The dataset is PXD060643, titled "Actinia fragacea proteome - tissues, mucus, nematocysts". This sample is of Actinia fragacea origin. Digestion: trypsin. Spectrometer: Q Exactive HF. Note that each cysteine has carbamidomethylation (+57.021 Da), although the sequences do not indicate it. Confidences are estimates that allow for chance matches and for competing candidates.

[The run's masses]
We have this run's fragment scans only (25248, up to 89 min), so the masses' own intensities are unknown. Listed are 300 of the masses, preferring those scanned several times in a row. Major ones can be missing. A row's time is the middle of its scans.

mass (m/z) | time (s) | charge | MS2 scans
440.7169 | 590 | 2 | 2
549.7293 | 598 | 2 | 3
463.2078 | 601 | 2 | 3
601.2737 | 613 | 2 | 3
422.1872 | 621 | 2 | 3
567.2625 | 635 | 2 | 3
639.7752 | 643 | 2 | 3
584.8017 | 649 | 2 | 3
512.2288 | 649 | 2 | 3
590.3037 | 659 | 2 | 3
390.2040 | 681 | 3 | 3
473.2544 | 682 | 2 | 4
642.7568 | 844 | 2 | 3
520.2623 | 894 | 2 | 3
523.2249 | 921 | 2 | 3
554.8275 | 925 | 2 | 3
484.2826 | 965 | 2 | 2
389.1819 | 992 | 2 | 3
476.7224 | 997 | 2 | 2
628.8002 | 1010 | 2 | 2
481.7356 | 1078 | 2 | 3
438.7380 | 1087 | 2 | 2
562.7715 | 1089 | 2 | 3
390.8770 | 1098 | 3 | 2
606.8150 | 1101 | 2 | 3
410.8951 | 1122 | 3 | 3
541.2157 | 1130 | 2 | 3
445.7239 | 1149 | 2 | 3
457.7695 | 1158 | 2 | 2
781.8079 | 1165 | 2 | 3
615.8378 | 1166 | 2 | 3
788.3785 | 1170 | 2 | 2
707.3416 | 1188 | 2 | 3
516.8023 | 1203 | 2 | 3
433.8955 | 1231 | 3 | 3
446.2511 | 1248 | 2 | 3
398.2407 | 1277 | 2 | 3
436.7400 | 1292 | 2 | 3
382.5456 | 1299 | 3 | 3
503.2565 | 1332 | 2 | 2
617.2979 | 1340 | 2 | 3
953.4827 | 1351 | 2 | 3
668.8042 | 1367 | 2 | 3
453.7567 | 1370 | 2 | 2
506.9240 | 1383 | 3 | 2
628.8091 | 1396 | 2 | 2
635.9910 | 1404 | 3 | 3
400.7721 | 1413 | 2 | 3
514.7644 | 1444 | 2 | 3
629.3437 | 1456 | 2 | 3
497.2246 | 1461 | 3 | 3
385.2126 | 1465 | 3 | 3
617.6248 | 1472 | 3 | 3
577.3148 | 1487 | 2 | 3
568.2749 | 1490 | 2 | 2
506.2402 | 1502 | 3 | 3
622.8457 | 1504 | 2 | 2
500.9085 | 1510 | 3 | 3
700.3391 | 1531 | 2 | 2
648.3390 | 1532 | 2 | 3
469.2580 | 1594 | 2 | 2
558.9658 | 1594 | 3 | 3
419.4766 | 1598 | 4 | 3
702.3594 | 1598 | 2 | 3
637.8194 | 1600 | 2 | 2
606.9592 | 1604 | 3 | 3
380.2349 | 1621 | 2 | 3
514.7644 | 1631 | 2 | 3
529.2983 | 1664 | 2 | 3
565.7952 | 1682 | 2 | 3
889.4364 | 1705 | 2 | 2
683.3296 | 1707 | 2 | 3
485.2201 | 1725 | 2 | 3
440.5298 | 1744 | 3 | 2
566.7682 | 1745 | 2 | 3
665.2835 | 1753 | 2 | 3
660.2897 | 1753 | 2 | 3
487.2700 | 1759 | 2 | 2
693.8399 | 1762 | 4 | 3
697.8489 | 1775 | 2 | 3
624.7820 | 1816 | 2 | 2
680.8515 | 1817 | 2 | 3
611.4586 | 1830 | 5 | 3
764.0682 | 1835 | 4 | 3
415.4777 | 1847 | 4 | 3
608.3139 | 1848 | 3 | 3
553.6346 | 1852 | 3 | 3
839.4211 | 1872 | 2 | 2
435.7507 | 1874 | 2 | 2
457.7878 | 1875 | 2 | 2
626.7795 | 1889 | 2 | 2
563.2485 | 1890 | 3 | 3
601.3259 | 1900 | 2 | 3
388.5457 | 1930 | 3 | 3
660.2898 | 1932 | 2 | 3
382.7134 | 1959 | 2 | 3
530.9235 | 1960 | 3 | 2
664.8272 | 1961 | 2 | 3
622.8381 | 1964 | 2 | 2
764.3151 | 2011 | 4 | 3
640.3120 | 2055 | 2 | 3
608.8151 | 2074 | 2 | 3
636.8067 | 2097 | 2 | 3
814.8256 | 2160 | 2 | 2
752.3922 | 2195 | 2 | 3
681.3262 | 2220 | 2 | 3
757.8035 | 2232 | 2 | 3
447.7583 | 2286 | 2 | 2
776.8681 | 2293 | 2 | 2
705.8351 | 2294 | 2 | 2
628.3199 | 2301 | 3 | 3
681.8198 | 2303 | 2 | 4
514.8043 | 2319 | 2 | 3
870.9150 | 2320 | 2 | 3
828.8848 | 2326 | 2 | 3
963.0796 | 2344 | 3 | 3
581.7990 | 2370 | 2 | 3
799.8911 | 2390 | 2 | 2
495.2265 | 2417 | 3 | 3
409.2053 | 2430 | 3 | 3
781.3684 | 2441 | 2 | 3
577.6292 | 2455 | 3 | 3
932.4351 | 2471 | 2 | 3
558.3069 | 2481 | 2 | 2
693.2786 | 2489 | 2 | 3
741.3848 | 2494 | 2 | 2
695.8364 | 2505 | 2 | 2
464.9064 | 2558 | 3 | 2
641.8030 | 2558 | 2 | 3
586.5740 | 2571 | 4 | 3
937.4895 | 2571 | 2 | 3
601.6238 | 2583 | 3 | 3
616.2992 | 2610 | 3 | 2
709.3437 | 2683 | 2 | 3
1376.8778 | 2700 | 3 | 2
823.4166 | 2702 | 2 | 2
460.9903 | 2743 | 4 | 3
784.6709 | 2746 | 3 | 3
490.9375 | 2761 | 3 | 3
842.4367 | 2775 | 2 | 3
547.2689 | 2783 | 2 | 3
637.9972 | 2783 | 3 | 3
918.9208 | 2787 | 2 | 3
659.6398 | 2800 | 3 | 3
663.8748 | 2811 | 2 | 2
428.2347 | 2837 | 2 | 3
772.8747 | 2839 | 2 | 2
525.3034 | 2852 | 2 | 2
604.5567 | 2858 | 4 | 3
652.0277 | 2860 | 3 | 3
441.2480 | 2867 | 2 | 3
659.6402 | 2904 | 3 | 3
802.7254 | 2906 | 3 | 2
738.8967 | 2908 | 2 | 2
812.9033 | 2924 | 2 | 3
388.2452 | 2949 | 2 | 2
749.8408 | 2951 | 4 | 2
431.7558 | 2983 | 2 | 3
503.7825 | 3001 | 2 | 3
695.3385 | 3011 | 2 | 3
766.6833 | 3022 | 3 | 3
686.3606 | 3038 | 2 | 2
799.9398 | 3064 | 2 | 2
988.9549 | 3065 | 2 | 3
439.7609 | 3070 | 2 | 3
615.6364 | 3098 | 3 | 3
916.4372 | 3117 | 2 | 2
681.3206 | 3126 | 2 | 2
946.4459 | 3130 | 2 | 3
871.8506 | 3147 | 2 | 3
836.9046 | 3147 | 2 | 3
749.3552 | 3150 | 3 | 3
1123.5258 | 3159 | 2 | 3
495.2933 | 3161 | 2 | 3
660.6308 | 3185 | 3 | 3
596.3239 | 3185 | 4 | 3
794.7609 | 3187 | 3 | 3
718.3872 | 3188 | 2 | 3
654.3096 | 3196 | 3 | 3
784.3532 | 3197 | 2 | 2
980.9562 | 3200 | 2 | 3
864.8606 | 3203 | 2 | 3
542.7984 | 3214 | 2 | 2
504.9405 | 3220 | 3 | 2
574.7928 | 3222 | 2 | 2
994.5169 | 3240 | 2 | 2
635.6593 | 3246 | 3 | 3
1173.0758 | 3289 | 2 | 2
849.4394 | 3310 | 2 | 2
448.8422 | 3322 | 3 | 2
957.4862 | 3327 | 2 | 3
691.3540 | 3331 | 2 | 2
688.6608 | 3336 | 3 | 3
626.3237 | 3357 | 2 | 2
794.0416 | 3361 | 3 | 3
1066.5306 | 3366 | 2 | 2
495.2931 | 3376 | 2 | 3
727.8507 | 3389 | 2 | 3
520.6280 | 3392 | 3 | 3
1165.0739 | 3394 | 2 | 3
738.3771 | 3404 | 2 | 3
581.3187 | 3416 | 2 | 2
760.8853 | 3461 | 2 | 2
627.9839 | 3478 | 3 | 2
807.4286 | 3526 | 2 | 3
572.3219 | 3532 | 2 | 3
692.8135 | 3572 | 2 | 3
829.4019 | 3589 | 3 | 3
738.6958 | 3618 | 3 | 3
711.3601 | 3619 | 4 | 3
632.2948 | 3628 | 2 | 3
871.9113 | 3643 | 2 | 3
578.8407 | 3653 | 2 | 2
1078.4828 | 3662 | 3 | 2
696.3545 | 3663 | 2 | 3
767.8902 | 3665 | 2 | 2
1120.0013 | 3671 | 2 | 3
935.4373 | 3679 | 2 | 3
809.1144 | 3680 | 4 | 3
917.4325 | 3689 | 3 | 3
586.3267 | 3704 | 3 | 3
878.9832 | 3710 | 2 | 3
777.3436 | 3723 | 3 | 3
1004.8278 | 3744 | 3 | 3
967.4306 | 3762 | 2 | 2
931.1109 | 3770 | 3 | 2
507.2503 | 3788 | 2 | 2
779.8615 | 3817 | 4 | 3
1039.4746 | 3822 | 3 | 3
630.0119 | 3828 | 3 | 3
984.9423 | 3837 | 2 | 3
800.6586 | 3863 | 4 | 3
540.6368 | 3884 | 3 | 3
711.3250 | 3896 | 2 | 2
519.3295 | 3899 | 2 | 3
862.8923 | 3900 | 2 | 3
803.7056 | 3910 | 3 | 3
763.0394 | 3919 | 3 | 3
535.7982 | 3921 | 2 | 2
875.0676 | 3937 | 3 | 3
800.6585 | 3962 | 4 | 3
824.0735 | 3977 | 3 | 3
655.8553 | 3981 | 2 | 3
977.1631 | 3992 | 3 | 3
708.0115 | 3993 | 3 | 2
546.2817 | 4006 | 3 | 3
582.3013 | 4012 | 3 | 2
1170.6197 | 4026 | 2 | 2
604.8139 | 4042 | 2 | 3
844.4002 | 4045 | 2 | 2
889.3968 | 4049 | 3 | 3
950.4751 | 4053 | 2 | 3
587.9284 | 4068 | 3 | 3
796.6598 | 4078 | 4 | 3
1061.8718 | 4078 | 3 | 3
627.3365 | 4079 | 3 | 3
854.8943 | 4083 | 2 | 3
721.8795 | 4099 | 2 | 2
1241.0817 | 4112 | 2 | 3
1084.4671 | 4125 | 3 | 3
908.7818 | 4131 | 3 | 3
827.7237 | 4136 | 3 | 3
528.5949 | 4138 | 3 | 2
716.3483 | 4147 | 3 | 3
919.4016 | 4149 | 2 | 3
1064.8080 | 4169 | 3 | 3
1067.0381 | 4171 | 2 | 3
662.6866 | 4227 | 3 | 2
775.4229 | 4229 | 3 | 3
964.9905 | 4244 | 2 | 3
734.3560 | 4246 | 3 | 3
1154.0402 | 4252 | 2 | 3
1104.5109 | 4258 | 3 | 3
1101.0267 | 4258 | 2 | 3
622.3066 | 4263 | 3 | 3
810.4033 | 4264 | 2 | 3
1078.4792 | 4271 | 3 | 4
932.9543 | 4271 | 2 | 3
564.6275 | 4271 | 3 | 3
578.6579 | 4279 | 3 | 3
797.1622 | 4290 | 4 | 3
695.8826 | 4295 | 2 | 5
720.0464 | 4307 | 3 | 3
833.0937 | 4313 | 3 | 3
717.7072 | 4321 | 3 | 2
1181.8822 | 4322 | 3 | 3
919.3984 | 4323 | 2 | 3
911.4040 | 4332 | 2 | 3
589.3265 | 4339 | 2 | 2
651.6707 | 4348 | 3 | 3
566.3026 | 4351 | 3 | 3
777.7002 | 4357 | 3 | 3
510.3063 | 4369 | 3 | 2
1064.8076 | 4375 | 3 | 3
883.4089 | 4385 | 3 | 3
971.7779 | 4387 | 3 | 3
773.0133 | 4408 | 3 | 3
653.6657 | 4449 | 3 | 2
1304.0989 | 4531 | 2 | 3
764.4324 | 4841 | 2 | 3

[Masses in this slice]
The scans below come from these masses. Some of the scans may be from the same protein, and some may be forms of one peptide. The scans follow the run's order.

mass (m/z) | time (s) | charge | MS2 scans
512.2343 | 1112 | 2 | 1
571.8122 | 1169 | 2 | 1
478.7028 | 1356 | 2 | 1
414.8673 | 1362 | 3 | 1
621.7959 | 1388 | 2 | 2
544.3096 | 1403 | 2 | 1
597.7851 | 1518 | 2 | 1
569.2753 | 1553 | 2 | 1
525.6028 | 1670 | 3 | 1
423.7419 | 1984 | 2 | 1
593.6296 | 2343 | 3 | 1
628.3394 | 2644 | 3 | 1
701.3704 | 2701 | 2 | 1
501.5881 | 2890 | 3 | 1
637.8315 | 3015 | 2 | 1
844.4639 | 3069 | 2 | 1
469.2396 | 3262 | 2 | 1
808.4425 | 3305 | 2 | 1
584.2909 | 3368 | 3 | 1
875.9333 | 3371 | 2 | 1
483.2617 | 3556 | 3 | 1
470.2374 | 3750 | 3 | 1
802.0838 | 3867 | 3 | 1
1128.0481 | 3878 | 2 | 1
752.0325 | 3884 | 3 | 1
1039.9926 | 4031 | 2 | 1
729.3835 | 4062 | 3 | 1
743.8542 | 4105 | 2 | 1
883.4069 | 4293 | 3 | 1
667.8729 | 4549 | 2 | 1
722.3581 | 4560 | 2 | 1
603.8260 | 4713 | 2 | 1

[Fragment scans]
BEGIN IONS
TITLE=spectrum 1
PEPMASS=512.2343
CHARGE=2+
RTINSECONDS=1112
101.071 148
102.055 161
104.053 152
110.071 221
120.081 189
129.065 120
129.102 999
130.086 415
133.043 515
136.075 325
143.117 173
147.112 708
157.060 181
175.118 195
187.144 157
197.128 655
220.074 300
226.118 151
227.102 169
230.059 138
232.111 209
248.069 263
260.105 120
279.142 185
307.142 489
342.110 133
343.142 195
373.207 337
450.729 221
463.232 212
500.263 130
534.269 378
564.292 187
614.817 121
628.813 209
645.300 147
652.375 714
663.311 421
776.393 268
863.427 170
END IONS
Fragment assignments: {"129.102": "y1-H2O", "147.112": "y1", "133.043": "a1", "307.142": "y2", "663.311": "y6", "130.086": "y1-NH3", "534.269": "y5", "220.074": "a2", "776.393": "y7", "248.069": "b2", "463.232": "y4", "232.111": "int(VC-CO)", "343.142": "b3-H2O", "863.427": "y8", "102.055": "immonium E", "101.071": "int(AG-CO)", "645.300": "y6-H2O", "230.059": "b2-H2O", "129.065": "int(AG)", "260.105": "int(VC)"}
Leading candidate: CSIEAGVCK
Assignment confidence: 0.99

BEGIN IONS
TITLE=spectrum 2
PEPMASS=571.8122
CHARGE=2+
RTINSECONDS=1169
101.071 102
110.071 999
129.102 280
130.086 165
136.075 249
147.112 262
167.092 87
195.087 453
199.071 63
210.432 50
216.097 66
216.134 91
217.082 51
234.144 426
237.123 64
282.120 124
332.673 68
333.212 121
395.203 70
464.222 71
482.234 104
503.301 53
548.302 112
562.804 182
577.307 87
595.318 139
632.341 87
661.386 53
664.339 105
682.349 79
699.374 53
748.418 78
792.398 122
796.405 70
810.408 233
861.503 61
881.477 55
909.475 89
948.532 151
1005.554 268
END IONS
Fragment assignments: {"110.071": "immonium H", "195.087": "b2", "234.144": "y2", "129.102": "y1-H2O", "1005.554": "y10", "147.112": "y1", "810.408": "b8", "562.804": "precursor-H2O(2+)", "130.086": "y1-NH3", "948.532": "y9", "595.318": "b6", "282.120": "b3", "792.398": "b8-H2O", "333.212": "y3", "548.302": "y5", "664.339": "b7-H2O", "482.234": "b5", "101.071": "immonium Q", "216.134": "y2-H2O", "909.475": "b9", "577.307": "b6-H2O", "167.092": "a2", "682.349": "b7", "748.418": "y7", "464.222": "b5-H2O", "395.203": "b4", "332.673": "b7-H2O(2+)", "216.097": "int(SQ)", "861.503": "y8", "881.477": "a9", "661.386": "y6"}
Leading candidate: HGSLSLSQVSK
Assignment confidence: 0.99

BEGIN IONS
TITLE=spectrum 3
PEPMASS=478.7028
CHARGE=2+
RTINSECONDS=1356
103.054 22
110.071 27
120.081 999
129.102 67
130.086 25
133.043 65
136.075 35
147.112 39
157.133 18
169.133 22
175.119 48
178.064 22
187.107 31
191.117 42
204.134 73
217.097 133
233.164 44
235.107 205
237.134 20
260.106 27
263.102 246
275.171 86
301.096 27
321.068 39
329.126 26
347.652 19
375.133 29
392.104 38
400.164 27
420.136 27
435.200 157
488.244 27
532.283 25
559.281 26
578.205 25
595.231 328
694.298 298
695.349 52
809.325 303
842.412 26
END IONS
Fragment assignments: {"120.081": "immonium F", "595.231": "y5", "809.325": "y7", "694.298": "y6", "263.102": "b2", "235.107": "a2", "435.200": "y4", "275.171": "y3", "204.134": "y2", "129.102": "y1-H2O", "133.043": "immonium C(cam)", "147.112": "y1", "321.068": "int(CC)", "392.104": "int(CCA)", "187.107": "y2-NH3", "375.133": "int(DVC)", "260.106": "int(VC)", "420.136": "int(VCC)", "130.086": "y1-NH3", "578.205": "y5-NH3", "347.652": "y6(2+)"}
Leading candidate: FDVCCAGK
Assignment confidence: 0.99

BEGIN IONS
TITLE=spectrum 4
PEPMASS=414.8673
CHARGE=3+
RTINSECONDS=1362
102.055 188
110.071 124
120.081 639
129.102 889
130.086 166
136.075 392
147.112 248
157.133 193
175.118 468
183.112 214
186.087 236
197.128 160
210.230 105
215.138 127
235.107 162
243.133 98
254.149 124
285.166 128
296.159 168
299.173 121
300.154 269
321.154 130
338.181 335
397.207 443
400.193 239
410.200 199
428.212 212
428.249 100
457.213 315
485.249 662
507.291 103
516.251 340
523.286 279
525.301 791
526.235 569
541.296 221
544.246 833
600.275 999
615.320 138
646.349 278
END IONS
Fragment assignments: {"600.275": "y4", "544.246": "b5", "485.249": "y3", "120.081": "immonium F", "526.235": "b5-H2O", "175.118": "y1", "136.075": "immonium Y", "516.251": "a5", "338.181": "y2", "457.213": "b4", "400.193": "b3", "321.154": "y2-NH3", "285.166": "b2"}
Leading candidate: RQDGSVDFYR
Assignment confidence: 0.99

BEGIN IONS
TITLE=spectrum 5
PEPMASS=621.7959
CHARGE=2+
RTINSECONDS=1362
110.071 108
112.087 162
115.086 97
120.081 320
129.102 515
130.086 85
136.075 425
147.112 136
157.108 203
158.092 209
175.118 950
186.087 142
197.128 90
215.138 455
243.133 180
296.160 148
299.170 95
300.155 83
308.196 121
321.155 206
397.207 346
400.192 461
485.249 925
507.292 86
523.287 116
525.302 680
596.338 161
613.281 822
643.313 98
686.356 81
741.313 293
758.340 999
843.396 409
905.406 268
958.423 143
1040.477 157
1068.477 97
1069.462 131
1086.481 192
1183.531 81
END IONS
Same neutral mass as scan 4, at another charge and at about the same time. Recurring here: that scan's b3, y1 and y3.
Fragment assignments: {"758.340": "b7", "175.118": "y1", "485.249": "y3", "613.281": "precursor-NH3(2+)", "400.192": "b3", "136.075": "immonium Y", "843.396": "y7", "120.081": "immonium F", "741.313": "b7-NH3", "905.406": "b8", "158.092": "y1-NH3", "321.155": "y2-NH3", "157.108": "y1-H2O", "1086.481": "y9", "112.087": "immonium R-NH3", "1040.477": "a9", "958.423": "y8", "1069.462": "y9-NH3", "643.313": "b6", "1068.477": "b9"}
Leading candidate: RQDGSVDFYR
Assignment confidence: 0.99

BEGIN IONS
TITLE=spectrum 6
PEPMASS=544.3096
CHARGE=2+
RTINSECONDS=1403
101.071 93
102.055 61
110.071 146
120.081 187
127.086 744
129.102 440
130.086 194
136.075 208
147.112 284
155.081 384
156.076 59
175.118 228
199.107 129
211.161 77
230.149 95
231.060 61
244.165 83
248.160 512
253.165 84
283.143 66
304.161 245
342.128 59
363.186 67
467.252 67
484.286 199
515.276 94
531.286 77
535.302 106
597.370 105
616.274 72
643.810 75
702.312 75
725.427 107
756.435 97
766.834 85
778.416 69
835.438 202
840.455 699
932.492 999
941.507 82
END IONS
Fragment assignments: {"840.455": "b7", "248.160": "y2", "129.102": "y1-H2O", "147.112": "y1", "484.286": "b4", "130.086": "y1-NH3", "725.427": "b6", "535.302": "precursor-H2O(2+)", "597.370": "b5", "230.149": "y2-H2O", "101.071": "immonium Q", "253.165": "b2-NH3", "941.507": "b8", "363.186": "y3"}
Leading candidate: LRVDLQDTK
Assignment confidence: 0.99

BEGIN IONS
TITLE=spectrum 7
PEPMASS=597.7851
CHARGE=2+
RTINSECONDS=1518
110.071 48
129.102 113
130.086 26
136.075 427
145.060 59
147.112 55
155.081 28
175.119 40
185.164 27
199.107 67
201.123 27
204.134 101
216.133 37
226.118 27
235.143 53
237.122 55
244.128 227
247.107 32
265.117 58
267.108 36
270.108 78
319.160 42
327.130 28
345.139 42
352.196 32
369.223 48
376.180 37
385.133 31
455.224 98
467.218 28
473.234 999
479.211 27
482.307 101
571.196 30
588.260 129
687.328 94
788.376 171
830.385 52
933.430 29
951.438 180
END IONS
Fragment assignments: {"473.234": "y5", "136.075": "immonium Y", "244.128": "b3", "951.438": "y9", "788.376": "y8", "588.260": "y6", "129.102": "y1-H2O", "204.134": "y2", "455.224": "y5-H2O", "687.328": "y7", "270.108": "int(DPG)", "145.060": "b2", "265.117": "int(YT)", "237.122": "int(YT-CO)", "147.112": "y1", "319.160": "y3", "376.180": "y4", "216.133": "a3", "247.107": "int(YT-H2O)", "385.133": "int(DPGD)", "933.430": "y9-H2O", "467.218": "y9-H2O(2+)", "327.130": "int(PGDG)", "155.081": "int(PG)", "226.118": "b3-H2O", "479.211": "int(YTVD)", "201.123": "int(TV)", "130.086": "y1-NH3"}
Leading candidate: SGVYTVDPGDGK
Assignment confidence: 0.99

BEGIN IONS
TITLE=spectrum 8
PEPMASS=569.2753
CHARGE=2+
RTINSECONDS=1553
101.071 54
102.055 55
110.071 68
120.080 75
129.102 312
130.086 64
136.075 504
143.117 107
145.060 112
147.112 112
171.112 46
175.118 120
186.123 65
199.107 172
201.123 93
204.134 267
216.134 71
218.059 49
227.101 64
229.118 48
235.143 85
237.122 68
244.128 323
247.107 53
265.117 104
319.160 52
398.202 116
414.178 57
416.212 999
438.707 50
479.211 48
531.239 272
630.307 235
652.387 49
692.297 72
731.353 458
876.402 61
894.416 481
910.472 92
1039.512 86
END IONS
Fragment assignments: {"416.212": "y4", "136.075": "immonium Y", "894.416": "y8", "731.353": "y7", "244.128": "b3", "129.102": "y1-H2O", "531.239": "y5", "204.134": "y2", "630.307": "y6", "398.202": "y4-H2O", "145.060": "b2", "147.112": "y1", "265.117": "int(YT)", "201.123": "int(TV)", "216.134": "a3", "237.122": "int(YT-CO)", "186.123": "y2-H2O", "130.086": "y1-NH3", "876.402": "y8-H2O", "247.107": "int(YT-H2O)", "319.160": "y3", "438.707": "y8-H2O(2+)", "479.211": "int(YTVD)"}
Leading candidate: SGVYTVDPDGK
Assignment confidence: 0.99

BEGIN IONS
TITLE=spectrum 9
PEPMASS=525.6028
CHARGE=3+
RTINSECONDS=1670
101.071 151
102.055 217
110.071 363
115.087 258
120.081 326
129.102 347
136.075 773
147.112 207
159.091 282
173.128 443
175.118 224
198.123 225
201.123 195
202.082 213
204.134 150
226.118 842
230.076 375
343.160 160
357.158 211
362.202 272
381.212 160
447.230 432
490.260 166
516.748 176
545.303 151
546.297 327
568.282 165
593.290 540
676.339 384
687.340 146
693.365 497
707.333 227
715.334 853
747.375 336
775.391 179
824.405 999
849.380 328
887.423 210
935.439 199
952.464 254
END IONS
Fragment assignments: {"715.334": "b7", "676.339": "y6", "129.102": "y1-H2O", "747.375": "y7", "159.091": "immonium W", "362.202": "y4", "102.055": "immonium E", "147.112": "y1", "490.260": "y5", "568.282": "b6-H2O", "101.071": "immonium Q", "204.134": "y2", "687.340": "a7"}
Leading candidate: REAAGTELAWQSAGK
Assignment confidence: 0.99

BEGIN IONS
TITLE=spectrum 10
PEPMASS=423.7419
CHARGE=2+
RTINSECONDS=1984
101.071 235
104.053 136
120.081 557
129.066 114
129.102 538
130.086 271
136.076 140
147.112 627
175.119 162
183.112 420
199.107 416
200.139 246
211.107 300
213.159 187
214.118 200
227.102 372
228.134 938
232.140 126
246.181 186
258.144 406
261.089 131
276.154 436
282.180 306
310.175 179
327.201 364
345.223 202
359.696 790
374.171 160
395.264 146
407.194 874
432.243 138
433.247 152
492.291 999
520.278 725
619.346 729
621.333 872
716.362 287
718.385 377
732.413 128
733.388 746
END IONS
Fragment assignments: {"228.134": "b2", "407.194": "y3", "733.388": "y6", "619.346": "y5", "520.278": "y4", "147.112": "y1", "129.102": "y1-H2O", "276.154": "y2", "258.144": "y2-H2O", "327.201": "b3", "211.107": "b2-NH3", "716.362": "y6-NH3", "130.086": "y1-NH3", "200.139": "a2", "214.118": "int(NV)", "213.159": "int(VI)", "310.175": "y5(2+)", "374.171": "int(IME)", "104.053": "immonium M", "261.089": "int(ME)"}
Leading candidate: LNVIMEK
Assignment confidence: 0.99

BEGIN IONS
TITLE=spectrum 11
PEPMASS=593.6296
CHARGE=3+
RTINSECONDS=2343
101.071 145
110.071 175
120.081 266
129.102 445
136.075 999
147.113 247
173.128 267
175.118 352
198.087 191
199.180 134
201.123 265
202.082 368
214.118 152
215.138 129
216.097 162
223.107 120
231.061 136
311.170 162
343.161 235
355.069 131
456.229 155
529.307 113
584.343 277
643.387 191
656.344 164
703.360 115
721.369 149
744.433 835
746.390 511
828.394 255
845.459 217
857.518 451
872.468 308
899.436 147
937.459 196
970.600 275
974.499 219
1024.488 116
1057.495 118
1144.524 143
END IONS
Fragment assignments: {"136.075": "immonium Y", "175.118": "y1", "173.128": "a2", "201.123": "b2", "828.394": "y8", "110.071": "immonium H", "656.344": "y6", "456.229": "y4", "899.436": "y9", "1144.524": "y12", "1057.495": "y11"}
Leading candidate: LSIGTYSGTAGDSLSGHR
Assignment confidence: 0.75
Lower-ranked matches: LSLGTYSGTAGDSLSGHR, 0.10
The sequence fits with Ile and with Leu.

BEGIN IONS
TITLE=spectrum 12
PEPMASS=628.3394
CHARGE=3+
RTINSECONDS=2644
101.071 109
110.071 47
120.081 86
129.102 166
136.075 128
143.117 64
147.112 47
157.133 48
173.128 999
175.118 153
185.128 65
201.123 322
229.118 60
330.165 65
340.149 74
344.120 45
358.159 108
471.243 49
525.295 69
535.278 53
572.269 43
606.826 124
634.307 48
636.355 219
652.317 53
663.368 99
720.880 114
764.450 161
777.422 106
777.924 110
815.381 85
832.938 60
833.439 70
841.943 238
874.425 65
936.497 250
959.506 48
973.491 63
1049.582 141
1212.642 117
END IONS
Fragment assignments: {"173.128": "a2", "201.123": "b2", "936.497": "y8", "841.943": "y14(2+)", "636.355": "y5", "764.450": "y6", "175.118": "y1", "1049.582": "y9", "136.075": "immonium Y", "606.826": "y10(2+)", "1212.642": "y10", "720.880": "y12(2+)", "777.924": "y13(2+) 13C", "101.071": "immonium Q", "358.159": "int(ELD)", "777.422": "y13(2+)", "663.368": "y11(2+)", "340.149": "int(ELD-H2O)", "833.439": "y14-H2O(2+) 13C", "525.295": "y9(2+)", "330.165": "b3", "832.938": "y14-H2O(2+)", "229.118": "int(VE)", "471.243": "int(ELDI)", "110.071": "immonium H"}
Leading candidate: TVELDIYLGDKPVQHR
Assignment confidence: 0.99

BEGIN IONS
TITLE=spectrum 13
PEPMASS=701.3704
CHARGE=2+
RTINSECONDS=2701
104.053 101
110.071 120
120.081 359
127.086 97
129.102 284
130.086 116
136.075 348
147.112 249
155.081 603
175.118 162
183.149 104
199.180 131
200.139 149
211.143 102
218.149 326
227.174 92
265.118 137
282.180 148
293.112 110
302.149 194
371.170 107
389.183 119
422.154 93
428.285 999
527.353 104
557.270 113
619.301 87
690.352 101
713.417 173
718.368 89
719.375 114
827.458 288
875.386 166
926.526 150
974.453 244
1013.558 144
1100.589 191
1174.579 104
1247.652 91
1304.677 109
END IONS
Fragment assignments: {"428.285": "y4", "155.081": "b2", "120.081": "immonium F", "218.149": "y2", "827.458": "y8", "129.102": "y1-H2O", "147.112": "y1", "974.453": "b10", "302.149": "b3", "1100.589": "y11", "713.417": "y7", "875.386": "b9", "926.526": "y9", "200.139": "y2-H2O", "282.180": "int(PLA)", "1013.558": "y10", "389.183": "b4", "130.086": "y1-NH3", "557.270": "b6-H2O", "1304.677": "y13", "371.170": "b4-H2O", "527.353": "y5", "183.149": "int(PL-CO)", "211.143": "int(PL)", "127.086": "a2", "1247.652": "y12"}
Leading candidate: PGFSSVNGEVPLAK
Assignment confidence: 0.99

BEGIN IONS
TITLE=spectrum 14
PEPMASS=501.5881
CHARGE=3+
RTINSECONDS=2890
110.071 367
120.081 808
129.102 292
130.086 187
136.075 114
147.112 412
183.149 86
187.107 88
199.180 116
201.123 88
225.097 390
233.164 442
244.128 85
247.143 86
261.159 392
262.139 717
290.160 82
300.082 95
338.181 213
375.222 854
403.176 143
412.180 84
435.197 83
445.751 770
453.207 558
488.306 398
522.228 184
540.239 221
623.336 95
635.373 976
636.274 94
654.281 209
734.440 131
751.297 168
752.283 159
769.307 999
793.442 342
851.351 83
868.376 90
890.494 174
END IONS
Fragment assignments: {"769.307": "b7", "635.373": "y5", "375.222": "y3", "120.081": "immonium F", "262.139": "y2", "453.207": "b4", "233.164": "int(FI-CO)", "147.112": "y1", "488.306": "y4", "261.159": "int(FI)", "225.097": "b2", "110.071": "immonium H", "129.102": "y1-H2O", "540.239": "b5", "338.181": "b3", "654.281": "b6", "130.086": "y1-NH3", "522.228": "b5-H2O", "751.297": "b7-H2O", "752.283": "b7-NH3", "734.440": "y6", "636.274": "b6-H2O", "868.376": "b8", "201.123": "int(SL)", "247.143": "int(VF)", "244.128": "y2-H2O", "435.197": "b4-H2O", "851.351": "b8-NH3"}
Leading candidate: HSLDSNDVFILDK
Assignment confidence: 0.99

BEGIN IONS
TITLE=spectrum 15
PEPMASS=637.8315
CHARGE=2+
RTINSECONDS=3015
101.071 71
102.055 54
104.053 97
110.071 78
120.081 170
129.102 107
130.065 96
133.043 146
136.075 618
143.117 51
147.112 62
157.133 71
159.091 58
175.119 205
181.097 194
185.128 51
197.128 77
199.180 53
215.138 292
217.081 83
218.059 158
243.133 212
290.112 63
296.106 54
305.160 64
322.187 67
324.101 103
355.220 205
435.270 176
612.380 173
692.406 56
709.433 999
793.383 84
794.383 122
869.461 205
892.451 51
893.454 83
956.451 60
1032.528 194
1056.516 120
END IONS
Fragment assignments: {"709.433": "y6", "136.075": "immonium Y", "215.138": "a2", "243.133": "b2", "175.119": "y1", "355.220": "y6(2+)", "869.461": "y7", "1032.528": "y8", "612.380": "y5", "133.043": "immonium C(cam)", "324.101": "int(YC)", "692.406": "y6-NH3", "102.055": "a1", "296.106": "int(YC-CO)"}
Leading candidate: EIYCPPINIR
Assignment confidence: 0.99

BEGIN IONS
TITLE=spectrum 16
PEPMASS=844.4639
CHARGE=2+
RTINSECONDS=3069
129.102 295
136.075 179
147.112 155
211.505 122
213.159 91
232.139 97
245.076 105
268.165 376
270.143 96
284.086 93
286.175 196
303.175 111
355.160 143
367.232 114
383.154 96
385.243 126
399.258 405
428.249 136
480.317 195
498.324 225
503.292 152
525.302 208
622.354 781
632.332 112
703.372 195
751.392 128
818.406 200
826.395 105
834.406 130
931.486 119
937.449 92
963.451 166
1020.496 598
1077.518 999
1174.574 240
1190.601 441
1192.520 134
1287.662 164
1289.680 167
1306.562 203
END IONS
Fragment assignments: {"1077.518": "y11", "622.354": "y6", "1020.496": "y10", "1190.601": "y12", "399.258": "b4", "268.165": "b3-H2O", "129.102": "y1-H2O", "498.324": "b5", "525.302": "y5", "286.175": "b3", "480.317": "b5-H2O", "1289.680": "y13", "147.112": "y1", "428.249": "y4", "751.392": "y7", "367.232": "int(VLGP)", "245.076": "int(DE)", "213.159": "int(IV)"}
Leading candidate: ATIIVLGPGDEPPPPSK
Assignment confidence: 0.99

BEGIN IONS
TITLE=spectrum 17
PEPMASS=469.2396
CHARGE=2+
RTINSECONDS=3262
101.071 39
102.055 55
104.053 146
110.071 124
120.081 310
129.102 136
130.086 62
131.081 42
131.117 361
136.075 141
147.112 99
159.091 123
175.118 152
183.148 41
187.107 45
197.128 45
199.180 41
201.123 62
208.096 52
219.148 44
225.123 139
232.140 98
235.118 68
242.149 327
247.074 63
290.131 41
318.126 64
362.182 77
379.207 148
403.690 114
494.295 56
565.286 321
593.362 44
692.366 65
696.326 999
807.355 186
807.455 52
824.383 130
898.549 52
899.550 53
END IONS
Fragment assignments: {"696.326": "y5", "242.149": "b2", "565.286": "y4", "120.081": "immonium F", "807.355": "y6-NH3", "175.118": "y1", "379.207": "y3", "104.053": "immonium M", "225.123": "b2-NH3", "824.383": "y6", "159.091": "immonium W", "232.140": "y2", "362.182": "y3-NH3", "318.126": "int(MW)", "290.131": "int(MW-CO)", "101.071": "immonium Q"}
Leading candidate: LQMWFGR
Assignment confidence: 0.99

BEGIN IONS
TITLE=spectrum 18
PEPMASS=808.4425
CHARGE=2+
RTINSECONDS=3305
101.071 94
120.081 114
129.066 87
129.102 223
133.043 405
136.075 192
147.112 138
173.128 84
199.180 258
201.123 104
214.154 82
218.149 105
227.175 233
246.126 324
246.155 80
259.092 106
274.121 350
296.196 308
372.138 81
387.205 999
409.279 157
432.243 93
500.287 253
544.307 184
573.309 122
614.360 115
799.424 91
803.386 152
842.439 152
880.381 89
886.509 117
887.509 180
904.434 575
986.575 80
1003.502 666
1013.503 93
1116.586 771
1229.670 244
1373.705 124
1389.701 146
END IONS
Fragment assignments: {"387.205": "b3", "1116.586": "y10", "1003.502": "y9", "904.434": "y8", "133.043": "immonium C(cam)", "274.121": "int(LC)", "246.126": "int(LC-CO)", "199.180": "a2", "500.287": "b4", "1229.670": "y11", "227.175": "b2", "129.102": "y1-H2O", "1389.701": "y12", "147.112": "y1", "201.123": "int(VT)", "101.071": "immonium Q", "799.424": "precursor-H2O(2+)", "173.128": "int(VT-CO)"}
Leading candidate: LLCIIVANQEDVTK
Assignment confidence: 0.90

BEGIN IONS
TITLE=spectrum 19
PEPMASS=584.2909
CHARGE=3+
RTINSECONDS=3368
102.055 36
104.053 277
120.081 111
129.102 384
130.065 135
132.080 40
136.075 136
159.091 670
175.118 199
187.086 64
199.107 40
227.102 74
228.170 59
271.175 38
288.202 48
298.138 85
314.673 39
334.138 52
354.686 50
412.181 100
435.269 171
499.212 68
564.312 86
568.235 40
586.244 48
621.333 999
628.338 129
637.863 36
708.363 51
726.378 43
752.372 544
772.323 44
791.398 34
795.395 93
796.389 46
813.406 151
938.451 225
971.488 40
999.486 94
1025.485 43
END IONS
Fragment assignments: {"621.333": "y5", "159.091": "immonium W", "752.372": "y6", "104.053": "immonium M", "938.451": "y7", "175.118": "y1", "435.269": "y3", "813.406": "b8", "120.081": "immonium F", "412.181": "int(PEAN)", "999.486": "b9", "795.395": "b8-H2O", "564.312": "y4", "298.138": "int(PEA)", "227.102": "int(PE)", "499.212": "int(PEANS)", "228.170": "b2", "334.138": "int(GEF)", "708.363": "b7-H2O", "354.686": "b7-H2O(2+)", "288.202": "y2", "586.244": "int(PEANSS)", "726.378": "b7", "1025.485": "y8", "199.107": "int(PE-CO)", "971.488": "a9", "271.175": "y2-NH3", "102.055": "immonium E"}
Leading candidate: KVPEANSSWMGEFIR
Assignment confidence: 0.99

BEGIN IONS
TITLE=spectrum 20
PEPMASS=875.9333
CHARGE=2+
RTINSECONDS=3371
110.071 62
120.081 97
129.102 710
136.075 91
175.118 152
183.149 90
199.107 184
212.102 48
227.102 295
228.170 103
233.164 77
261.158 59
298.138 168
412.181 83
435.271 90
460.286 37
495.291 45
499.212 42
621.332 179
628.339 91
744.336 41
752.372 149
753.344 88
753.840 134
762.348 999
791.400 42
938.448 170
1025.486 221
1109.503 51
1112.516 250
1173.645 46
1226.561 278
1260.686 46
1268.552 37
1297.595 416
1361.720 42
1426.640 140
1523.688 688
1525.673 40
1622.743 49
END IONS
The same neutral mass as scan 19, in a different charge state and at about the same time. Shared peaks include scan 19's b2, y1, y3, y5, y6, y7 and y8.
Fragment assignments: {"762.348": "y13(2+)", "1523.688": "y13", "1297.595": "y11", "227.102": "int(PE)", "1226.561": "y10", "1112.516": "y9", "1025.486": "y8", "199.107": "int(PE-CO)", "621.332": "y5", "938.448": "y7", "298.138": "int(PEA)", "175.118": "y1", "752.372": "y6", "1426.640": "y12", "753.840": "y13-NH3(2+)", "228.170": "b2", "120.081": "immonium F", "435.271": "y3", "753.344": "y13-H2O(2+)", "412.181": "int(PEAN)", "233.164": "int(FI-CO)", "261.158": "int(FI)", "1622.743": "y14", "499.212": "int(PEANS)"}
Leading candidate: KVPEANSSWMGEFIR
Assignment confidence: 0.99

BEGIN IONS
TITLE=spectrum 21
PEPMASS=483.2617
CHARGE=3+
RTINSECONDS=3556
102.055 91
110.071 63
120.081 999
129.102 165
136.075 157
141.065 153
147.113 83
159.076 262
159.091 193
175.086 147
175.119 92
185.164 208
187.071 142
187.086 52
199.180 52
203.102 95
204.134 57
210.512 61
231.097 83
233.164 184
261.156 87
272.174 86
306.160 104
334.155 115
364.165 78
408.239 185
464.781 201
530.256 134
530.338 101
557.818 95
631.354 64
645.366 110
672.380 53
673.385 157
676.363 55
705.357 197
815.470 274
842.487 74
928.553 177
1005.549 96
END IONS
Fragment assignments: {"120.081": "immonium F", "815.470": "y7", "159.076": "a2", "464.781": "y8(2+)", "159.091": "immonium W", "408.239": "y7(2+)", "928.553": "y8", "187.071": "b2", "334.155": "int(FW)", "645.366": "y5", "306.160": "int(FW-CO)", "530.338": "y4", "557.818": "y9(2+)", "175.119": "y1", "102.055": "immonium E", "631.354": "y10(2+)"}
Leading candidate: GEFWLGLDKINR
Assignment confidence: 0.99

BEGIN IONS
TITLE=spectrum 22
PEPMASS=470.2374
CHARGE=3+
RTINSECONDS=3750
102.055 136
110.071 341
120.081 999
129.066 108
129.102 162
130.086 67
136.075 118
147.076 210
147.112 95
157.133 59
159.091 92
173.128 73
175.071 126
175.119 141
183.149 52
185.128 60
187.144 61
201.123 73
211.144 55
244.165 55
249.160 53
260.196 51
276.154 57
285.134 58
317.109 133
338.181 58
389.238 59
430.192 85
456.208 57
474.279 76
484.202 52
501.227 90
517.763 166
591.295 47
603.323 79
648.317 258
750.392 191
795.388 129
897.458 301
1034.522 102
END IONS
Fragment assignments: {"120.081": "immonium F", "648.317": "y6", "129.102": "y1-H2O", "102.055": "immonium E", "317.109": "b3", "795.388": "y7", "175.071": "a2", "147.112": "y1", "501.227": "b5", "430.192": "b4", "130.086": "y1-NH3", "185.128": "int(LA)", "157.133": "int(LA-CO)", "389.238": "y3", "276.154": "y2", "484.202": "b5-NH3", "591.295": "y5"}
Leading candidate: DSNLALFGSDLEK
Assignment confidence: 0.50
Lower-ranked matches: DSNLALFGSDIEK, 0.50
The sequence fits with Ile and with Leu.

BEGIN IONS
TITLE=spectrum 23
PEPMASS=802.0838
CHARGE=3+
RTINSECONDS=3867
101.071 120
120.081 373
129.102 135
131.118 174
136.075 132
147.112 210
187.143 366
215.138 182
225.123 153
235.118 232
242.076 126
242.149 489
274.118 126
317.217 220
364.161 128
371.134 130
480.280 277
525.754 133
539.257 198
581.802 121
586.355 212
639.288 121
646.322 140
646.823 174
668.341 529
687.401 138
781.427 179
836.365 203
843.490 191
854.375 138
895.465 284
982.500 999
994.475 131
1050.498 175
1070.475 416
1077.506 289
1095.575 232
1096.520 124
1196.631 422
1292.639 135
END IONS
Fragment assignments: {"982.500": "y9", "668.341": "y6", "242.149": "b2", "1196.631": "y11", "120.081": "immonium F", "187.143": "int(TI-CO)", "1077.506": "b10-H2O", "895.465": "y8", "480.280": "y4", "1095.575": "y10", "235.118": "int(PH)", "317.217": "y3", "147.112": "y1", "539.257": "b10-H2O(2+)", "215.138": "int(TI)", "781.427": "y7", "646.823": "b12-H2O(2+) 13C", "225.123": "b2-NH3", "646.322": "b12-H2O(2+)", "129.102": "y1-H2O", "136.075": "immonium Y", "994.475": "b9", "364.161": "int(PHE)", "639.288": "int(PHEFQ)", "101.071": "immonium Q"}
Leading candidate: LQPHEFQGGTITISNLGMYGIK
Assignment confidence: 0.99

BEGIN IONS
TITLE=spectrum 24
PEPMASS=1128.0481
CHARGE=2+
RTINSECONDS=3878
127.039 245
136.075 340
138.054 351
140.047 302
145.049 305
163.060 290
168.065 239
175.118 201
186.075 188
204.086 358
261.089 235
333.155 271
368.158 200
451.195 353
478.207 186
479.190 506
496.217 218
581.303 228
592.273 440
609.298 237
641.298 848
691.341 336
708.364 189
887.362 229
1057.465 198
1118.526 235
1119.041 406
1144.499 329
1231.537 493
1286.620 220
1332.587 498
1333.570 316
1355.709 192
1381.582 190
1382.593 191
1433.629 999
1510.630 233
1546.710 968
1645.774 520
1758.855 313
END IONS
Fragment assignments: {"1433.629": "y13", "1546.710": "y14", "641.298": "y5", "1645.774": "y15", "479.190": "b4-NH3", "1332.587": "y12", "1231.537": "y11", "592.273": "b5-NH3", "136.075": "immonium Y", "691.341": "b6-NH3", "1144.499": "y10", "1758.855": "y16", "333.155": "b3", "609.298": "b5", "1118.526": "precursor-H2O(2+)", "887.362": "y7", "581.303": "a5", "496.217": "b4", "175.118": "y1", "368.158": "int(FGY)", "1057.465": "y9", "708.364": "b6", "478.207": "b4-H2O"}
Leading candidate: QFGYLVLTTSSGIMDHEEAR picked at isotope +1
Assignment confidence: 0.99

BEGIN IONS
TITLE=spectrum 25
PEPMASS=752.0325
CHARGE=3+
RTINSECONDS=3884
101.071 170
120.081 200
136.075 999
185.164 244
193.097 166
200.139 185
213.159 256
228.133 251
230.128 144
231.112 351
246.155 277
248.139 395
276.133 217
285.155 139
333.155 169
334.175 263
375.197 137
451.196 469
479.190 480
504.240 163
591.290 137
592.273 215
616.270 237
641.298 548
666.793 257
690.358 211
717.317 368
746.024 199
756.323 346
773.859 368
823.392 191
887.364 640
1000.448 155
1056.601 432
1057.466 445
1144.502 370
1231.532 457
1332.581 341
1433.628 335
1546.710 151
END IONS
Fragment assignments: {"136.075": "immonium Y", "887.364": "y7", "641.298": "y5", "479.190": "b4-NH3", "1231.532": "y11", "1057.466": "y9", "248.139": "a2", "1144.502": "y10", "717.317": "y13(2+)", "773.859": "y14(2+)", "756.323": "y6", "1332.581": "y12", "1433.628": "y13", "246.155": "y2", "334.175": "int(GYL)", "666.793": "y12(2+)", "213.159": "int(LV)", "185.164": "int(LV-CO)", "616.270": "y11(2+)", "276.133": "b2", "592.273": "b5-NH3", "690.358": "b6-H2O", "120.081": "immonium F", "746.024": "precursor-H2O(3+)", "823.392": "y15(2+)", "101.071": "a1", "333.155": "b3", "504.240": "y4", "1000.448": "y8", "1546.710": "y14", "375.197": "y3", "591.290": "b5-H2O"}
Leading candidate: QFGYLVLTTSSGIMDHEEAR
Assignment confidence: 0.99

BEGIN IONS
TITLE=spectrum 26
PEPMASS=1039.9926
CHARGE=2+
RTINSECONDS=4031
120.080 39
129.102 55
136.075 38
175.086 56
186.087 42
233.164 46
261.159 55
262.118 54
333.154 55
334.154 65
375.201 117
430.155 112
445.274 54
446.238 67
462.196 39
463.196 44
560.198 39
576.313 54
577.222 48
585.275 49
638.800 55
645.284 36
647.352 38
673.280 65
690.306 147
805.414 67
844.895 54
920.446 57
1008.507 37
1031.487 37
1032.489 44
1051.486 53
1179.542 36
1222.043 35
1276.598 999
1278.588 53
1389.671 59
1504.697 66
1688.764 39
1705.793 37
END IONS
Fragment assignments: {"1276.598": "y12", "690.306": "b6", "375.201": "b3", "430.155": "int(NAED)", "446.238": "b4", "805.414": "y8", "1504.697": "y14", "673.280": "b6-NH3", "1389.671": "y13", "920.446": "y9", "129.102": "y1-H2O", "638.800": "y12(2+)", "261.159": "b2", "333.154": "int(FNA)", "576.313": "y5", "445.274": "y4", "262.118": "int(FN)", "1051.486": "y10", "233.164": "a2", "186.087": "int(NA)", "462.196": "int(FNAE)", "120.080": "immonium F", "647.352": "y6", "1031.487": "precursor-NH3(2+)", "1179.542": "y11"}
Leading candidate: IFNAEDIPQMDSAAMQGIK
Assignment confidence: 0.90

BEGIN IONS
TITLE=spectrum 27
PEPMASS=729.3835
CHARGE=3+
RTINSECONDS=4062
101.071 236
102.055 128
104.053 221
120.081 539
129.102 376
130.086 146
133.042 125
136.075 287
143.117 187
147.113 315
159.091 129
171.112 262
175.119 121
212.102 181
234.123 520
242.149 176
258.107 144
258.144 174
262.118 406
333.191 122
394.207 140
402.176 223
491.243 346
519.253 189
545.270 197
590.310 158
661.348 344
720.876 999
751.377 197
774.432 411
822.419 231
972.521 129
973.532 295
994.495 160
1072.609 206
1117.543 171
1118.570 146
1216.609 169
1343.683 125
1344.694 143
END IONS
Fragment assignments: {"720.876": "y14(2+)", "120.081": "immonium F", "234.123": "a2", "774.432": "y8", "262.118": "b2", "129.102": "y1-H2O", "491.243": "y5", "661.348": "y7", "147.113": "y1", "171.112": "int(AV)", "101.071": "immonium Q", "402.176": "b4-H2O", "519.253": "b5", "143.117": "int(AV-CO)", "212.102": "int(NP)", "258.144": "y2-H2O", "590.310": "y6", "1118.570": "y11", "130.086": "y1-NH3", "1344.694": "y13 13C", "394.207": "int(PPQA)", "102.055": "immonium E", "133.042": "immonium C(cam)", "1343.683": "y13"}
Leading candidate: NFSAVINPPQACILAVGGTEK
Assignment confidence: 0.99

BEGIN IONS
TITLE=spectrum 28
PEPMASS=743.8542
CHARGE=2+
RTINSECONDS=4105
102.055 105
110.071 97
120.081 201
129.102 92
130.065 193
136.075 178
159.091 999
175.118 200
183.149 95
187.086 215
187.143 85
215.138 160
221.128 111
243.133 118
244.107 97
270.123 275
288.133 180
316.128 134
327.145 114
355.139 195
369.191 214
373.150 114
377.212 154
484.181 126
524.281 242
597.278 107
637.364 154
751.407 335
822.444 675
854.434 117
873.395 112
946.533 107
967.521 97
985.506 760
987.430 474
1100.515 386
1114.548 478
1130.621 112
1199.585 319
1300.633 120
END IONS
Fragment assignments: {"159.091": "immonium W", "985.506": "y8", "822.444": "y7", "1114.548": "y9", "751.407": "y6", "524.281": "y4", "120.081": "immonium F", "175.118": "y1", "355.139": "b3-H2O", "288.133": "int(WE-CO)", "136.075": "immonium Y", "637.364": "y5", "377.212": "y3", "316.128": "int(WE)", "484.181": "b4-H2O", "1300.633": "y10", "373.150": "b3", "102.055": "a1", "244.107": "int(GW)"}
Leading candidate: EGWEYANLFTTR
Assignment confidence: 0.99

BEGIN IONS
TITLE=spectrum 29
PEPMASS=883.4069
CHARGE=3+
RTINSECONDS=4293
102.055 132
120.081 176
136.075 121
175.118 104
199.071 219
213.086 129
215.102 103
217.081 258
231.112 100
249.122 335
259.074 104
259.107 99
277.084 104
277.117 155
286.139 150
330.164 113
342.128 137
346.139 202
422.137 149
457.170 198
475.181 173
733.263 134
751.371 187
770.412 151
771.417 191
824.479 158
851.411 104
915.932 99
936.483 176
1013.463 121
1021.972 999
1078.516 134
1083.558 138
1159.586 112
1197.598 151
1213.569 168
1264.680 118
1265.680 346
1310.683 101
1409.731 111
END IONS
Fragment assignments: nothing assigned
Leading candidate: no peptide assigned

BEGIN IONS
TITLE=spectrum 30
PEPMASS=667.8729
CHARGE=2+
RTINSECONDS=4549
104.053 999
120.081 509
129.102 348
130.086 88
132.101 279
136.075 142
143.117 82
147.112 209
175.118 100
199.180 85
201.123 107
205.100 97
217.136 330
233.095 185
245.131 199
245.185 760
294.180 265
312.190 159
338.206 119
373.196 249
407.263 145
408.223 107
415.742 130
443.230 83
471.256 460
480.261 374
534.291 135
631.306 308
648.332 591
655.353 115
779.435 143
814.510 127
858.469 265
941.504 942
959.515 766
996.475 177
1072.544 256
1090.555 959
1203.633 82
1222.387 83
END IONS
Fragment assignments: {"104.053": "immonium M", "1090.555": "b9", "941.504": "b8-H2O", "959.515": "b8", "245.185": "y2", "648.332": "b5", "471.256": "b8-H2O(2+)", "480.261": "b8(2+)", "217.136": "int(ML-CO)", "631.306": "b5-NH3", "132.101": "y1", "858.469": "b7", "294.180": "int(PLT-H2O)", "1072.544": "b9-H2O", "373.196": "b6(2+)", "245.131": "int(ML)", "233.095": "int(TM)", "312.190": "int(PLT)", "136.075": "immonium Y", "534.291": "b4", "205.100": "int(TM-CO)", "443.230": "int(PLTM)", "1203.633": "b10"}
Leading candidate: KYLENPLTMLL
Assignment confidence: 0.99

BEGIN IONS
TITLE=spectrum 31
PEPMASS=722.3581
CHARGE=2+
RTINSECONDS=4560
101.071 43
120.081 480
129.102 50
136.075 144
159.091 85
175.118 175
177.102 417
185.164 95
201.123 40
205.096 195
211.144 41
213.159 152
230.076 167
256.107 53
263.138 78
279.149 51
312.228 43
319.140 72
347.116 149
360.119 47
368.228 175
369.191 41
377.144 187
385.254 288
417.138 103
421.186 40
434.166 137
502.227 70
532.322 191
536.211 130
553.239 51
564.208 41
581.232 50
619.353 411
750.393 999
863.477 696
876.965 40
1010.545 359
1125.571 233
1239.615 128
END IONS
Fragment assignments: {"750.393": "y6", "863.477": "y7", "120.081": "immonium F", "177.102": "a2", "619.353": "y5", "1010.545": "y8", "385.254": "y3", "1125.571": "y9", "205.096": "b2", "532.322": "y4", "377.144": "int(FND)", "368.228": "y3-NH3", "175.118": "y1", "230.076": "int(ND)", "434.166": "b4", "1239.615": "y10", "417.138": "b4-NH3", "319.140": "b3", "553.239": "a5", "581.232": "b5", "564.208": "b5-NH3", "211.144": "int(PL)"}
Leading candidate: GFNDFIMSFPLR
Assignment confidence: 0.99

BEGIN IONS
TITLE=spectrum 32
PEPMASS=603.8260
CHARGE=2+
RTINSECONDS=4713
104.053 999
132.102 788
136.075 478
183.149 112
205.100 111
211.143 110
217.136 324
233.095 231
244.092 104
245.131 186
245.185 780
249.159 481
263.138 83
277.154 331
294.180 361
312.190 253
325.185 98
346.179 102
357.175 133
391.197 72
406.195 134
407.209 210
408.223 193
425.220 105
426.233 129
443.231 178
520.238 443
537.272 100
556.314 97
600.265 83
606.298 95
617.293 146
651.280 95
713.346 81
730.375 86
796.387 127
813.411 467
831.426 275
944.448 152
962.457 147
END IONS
Compared with scan 30, this peptide measures about 128.09 Da lighter. Recurring here: scan 30's y1 and y2. Shifted by that mass: scan 30's b4 to 406.195 (b3 here), b5 to 520.238 (b4 here), b7 to 730.375 (b6 here), b8 to 831.426 (b7 here), b9 to 962.457 (b8 here).
Fragment assignments: {"104.053": "immonium M", "132.102": "y1", "245.185": "y2", "249.159": "a2", "136.075": "immonium Y", "813.411": "b7-H2O", "520.238": "b4", "294.180": "int(PLT-H2O)", "277.154": "b2", "217.136": "int(ML-CO)", "831.426": "b7", "312.190": "int(PLT)", "233.095": "int(TM)", "245.131": "int(ML)", "443.231": "int(PLTM)", "944.448": "b8-H2O", "962.457": "b8", "617.293": "b5", "406.195": "b3", "357.175": "int(LEN)", "426.233": "int(NPLT)", "183.149": "int(PL-CO)", "205.100": "int(TM-CO)", "211.143": "int(PL)", "244.092": "int(EN)", "346.179": "int(LTM)", "325.185": "int(NPL)", "556.314": "int(PLTML)", "730.375": "b6", "600.265": "b5-NH3", "713.346": "b6-NH3"}
Leading candidate: YLENPLTMLL
Assignment confidence: 0.99

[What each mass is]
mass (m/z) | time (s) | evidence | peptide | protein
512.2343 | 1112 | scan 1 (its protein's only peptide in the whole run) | CSIEAGVCK | Uncharacterized protein LOC116305633 (A0A6P8IWF7) (rests on one peptide)
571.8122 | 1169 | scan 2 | HGSLSLSQVSK | Gelsolin-like protein 1 (A0A6P8IA26)
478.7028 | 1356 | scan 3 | FDVCCAGK | Galaxin-like (A0A6P8J5B9)
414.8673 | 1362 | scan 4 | RQDGSVDFYR | Fibrinogen C domain-containing protein 1-like (A0A6P8IFQ5)
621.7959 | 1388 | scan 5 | RQDGSVDFYR | Fibrinogen C domain-containing protein 1-like (A0A6P8IFQ5)
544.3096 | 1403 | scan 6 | LRVDLQDTK | a variant or close relative of Fibrinogen C domain-containing protein 1-like (A0A6P8IFQ5)
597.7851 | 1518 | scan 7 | SGVYTVDPGDGK | Fibrinogen C domain-containing protein 1-like (A0A6P8IFQ5)
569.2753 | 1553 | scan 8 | SGVYTVDPDGK | a variant or close relative of Fibrinogen C domain-containing protein 1-like (A0A6P8IFQ5)
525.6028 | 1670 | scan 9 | REAAGTELAWQSAGK | Gelsolin-like protein 1 (A0A6P8IA26)
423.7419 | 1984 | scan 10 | LNVIMEK | Fibrinogen C domain-containing protein 1-like (A0A6P8IFQ5)
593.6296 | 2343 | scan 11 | LSIGTYSGTAGDSLSGHR (I or L uncertain) | a variant or close relative of Fibrinogen C domain-containing protein 1-like (A0A6P8IFQ5)
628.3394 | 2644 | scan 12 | TVELDIYLGDKPVQHR | Gelsolin-like protein 1 (A0A6P8IA26)
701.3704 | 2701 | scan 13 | PGFSSVNGEVPLAK | Myoferlin-like (A0A6P8ISL3)
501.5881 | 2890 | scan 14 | HSLDSNDVFILDK | Gelsolin-like protein 1 (A0A6P8IA26)
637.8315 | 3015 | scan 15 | EIYCPPINIR | Myoferlin-like (A0A6P8ISL3)
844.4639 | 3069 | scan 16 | ATIIVLGPGDEPPPPSK | Myoferlin-like (A0A6P8ISL3)
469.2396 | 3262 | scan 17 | LQMWFGR | Myoferlin-like (A0A6P8ISL3)
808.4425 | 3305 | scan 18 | LLCIIVANQEDVTK | Acetyltransferase component of pyruvate dehydrogenase complex (A0A6P8I1U6)
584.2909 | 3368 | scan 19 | KVPEANSSWMGEFIR | Acetyltransferase component of pyruvate dehydrogenase complex (A0A6P8I1U6)
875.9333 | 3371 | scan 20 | KVPEANSSWMGEFIR | Acetyltransferase component of pyruvate dehydrogenase complex (A0A6P8I1U6)
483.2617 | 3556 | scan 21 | GEFWLGLDKINR | Fibrinogen C domain-containing protein 1-like (A0A6P8IFQ5)
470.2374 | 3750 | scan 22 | DSNLALFGSDLEK (I or L uncertain) | Gelsolin-like protein 1 (A0A6P8IA26)
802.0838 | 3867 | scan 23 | LQPHEFQGGTITISNLGMYGIK | Acetyltransferase component of pyruvate dehydrogenase complex (A0A6P8I1U6)
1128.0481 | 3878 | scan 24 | QFGYLVLTTSSGIMDHEEAR picked at isotope +1 | 40S ribosomal protein S15a-like (A0A6P8IRB2)
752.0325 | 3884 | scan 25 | QFGYLVLTTSSGIMDHEEAR | 40S ribosomal protein S15a-like (A0A6P8IRB2)
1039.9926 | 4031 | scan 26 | IFNAEDIPQMDSAAMQGIK | Myoferlin-like (A0A6P8ISL3)
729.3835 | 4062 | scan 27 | NFSAVINPPQACILAVGGTEK | Acetyltransferase component of pyruvate dehydrogenase complex (A0A6P8I1U6)
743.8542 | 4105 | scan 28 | EGWEYANLFTTR | Myoferlin-like (A0A6P8ISL3)
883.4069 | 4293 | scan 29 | not assigned | -
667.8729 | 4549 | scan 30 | KYLENPLTMLL | Acetyltransferase component of pyruvate dehydrogenase complex (A0A6P8I1U6)
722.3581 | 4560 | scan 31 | GFNDFIMSFPLR | Myoferlin-like (A0A6P8ISL3)
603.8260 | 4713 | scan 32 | YLENPLTMLL | Acetyltransferase component of pyruvate dehydrogenase complex (A0A6P8I1U6)

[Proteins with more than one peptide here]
- Scans 2, 9, 12, 14 and 22: 5 peptides of Gelsolin-like protein 1 (LOC116300248, A0A6P8IA26, Actinia tenebrosa). These scans cover residues 15-27, 31-45, 114-129, 190-202 and 283-293 of its 366 residues.
- Scans 4, 5, 6, 7, 8, 10, 11 and 21: 7 peptides of Fibrinogen C domain-containing protein 1-like (LOC116300731, A0A6P8IFQ5, Actinia tenebrosa) or of its close relatives.
- Scans 13, 15, 16, 17, 26, 28 and 31: 7 peptides of Myoferlin-like (LOC116304566, A0A6P8ISL3, Actinia tenebrosa). These scans cover residues 325-341, 372-390, 819-825, 868-881, 1028-1039, 1331-1340 and 1460-1471 of its 2026 residues.
- Scans 18, 19, 20, 23, 27, 30 and 32: 6 peptides of Acetyltransferase component of pyruvate dehydrogenase complex (LOC116297632, A0A6P8I1U6, Actinia tenebrosa). These scans cover residues 140-153, 340-354, 403-445 and 488-498 of its 498 residues.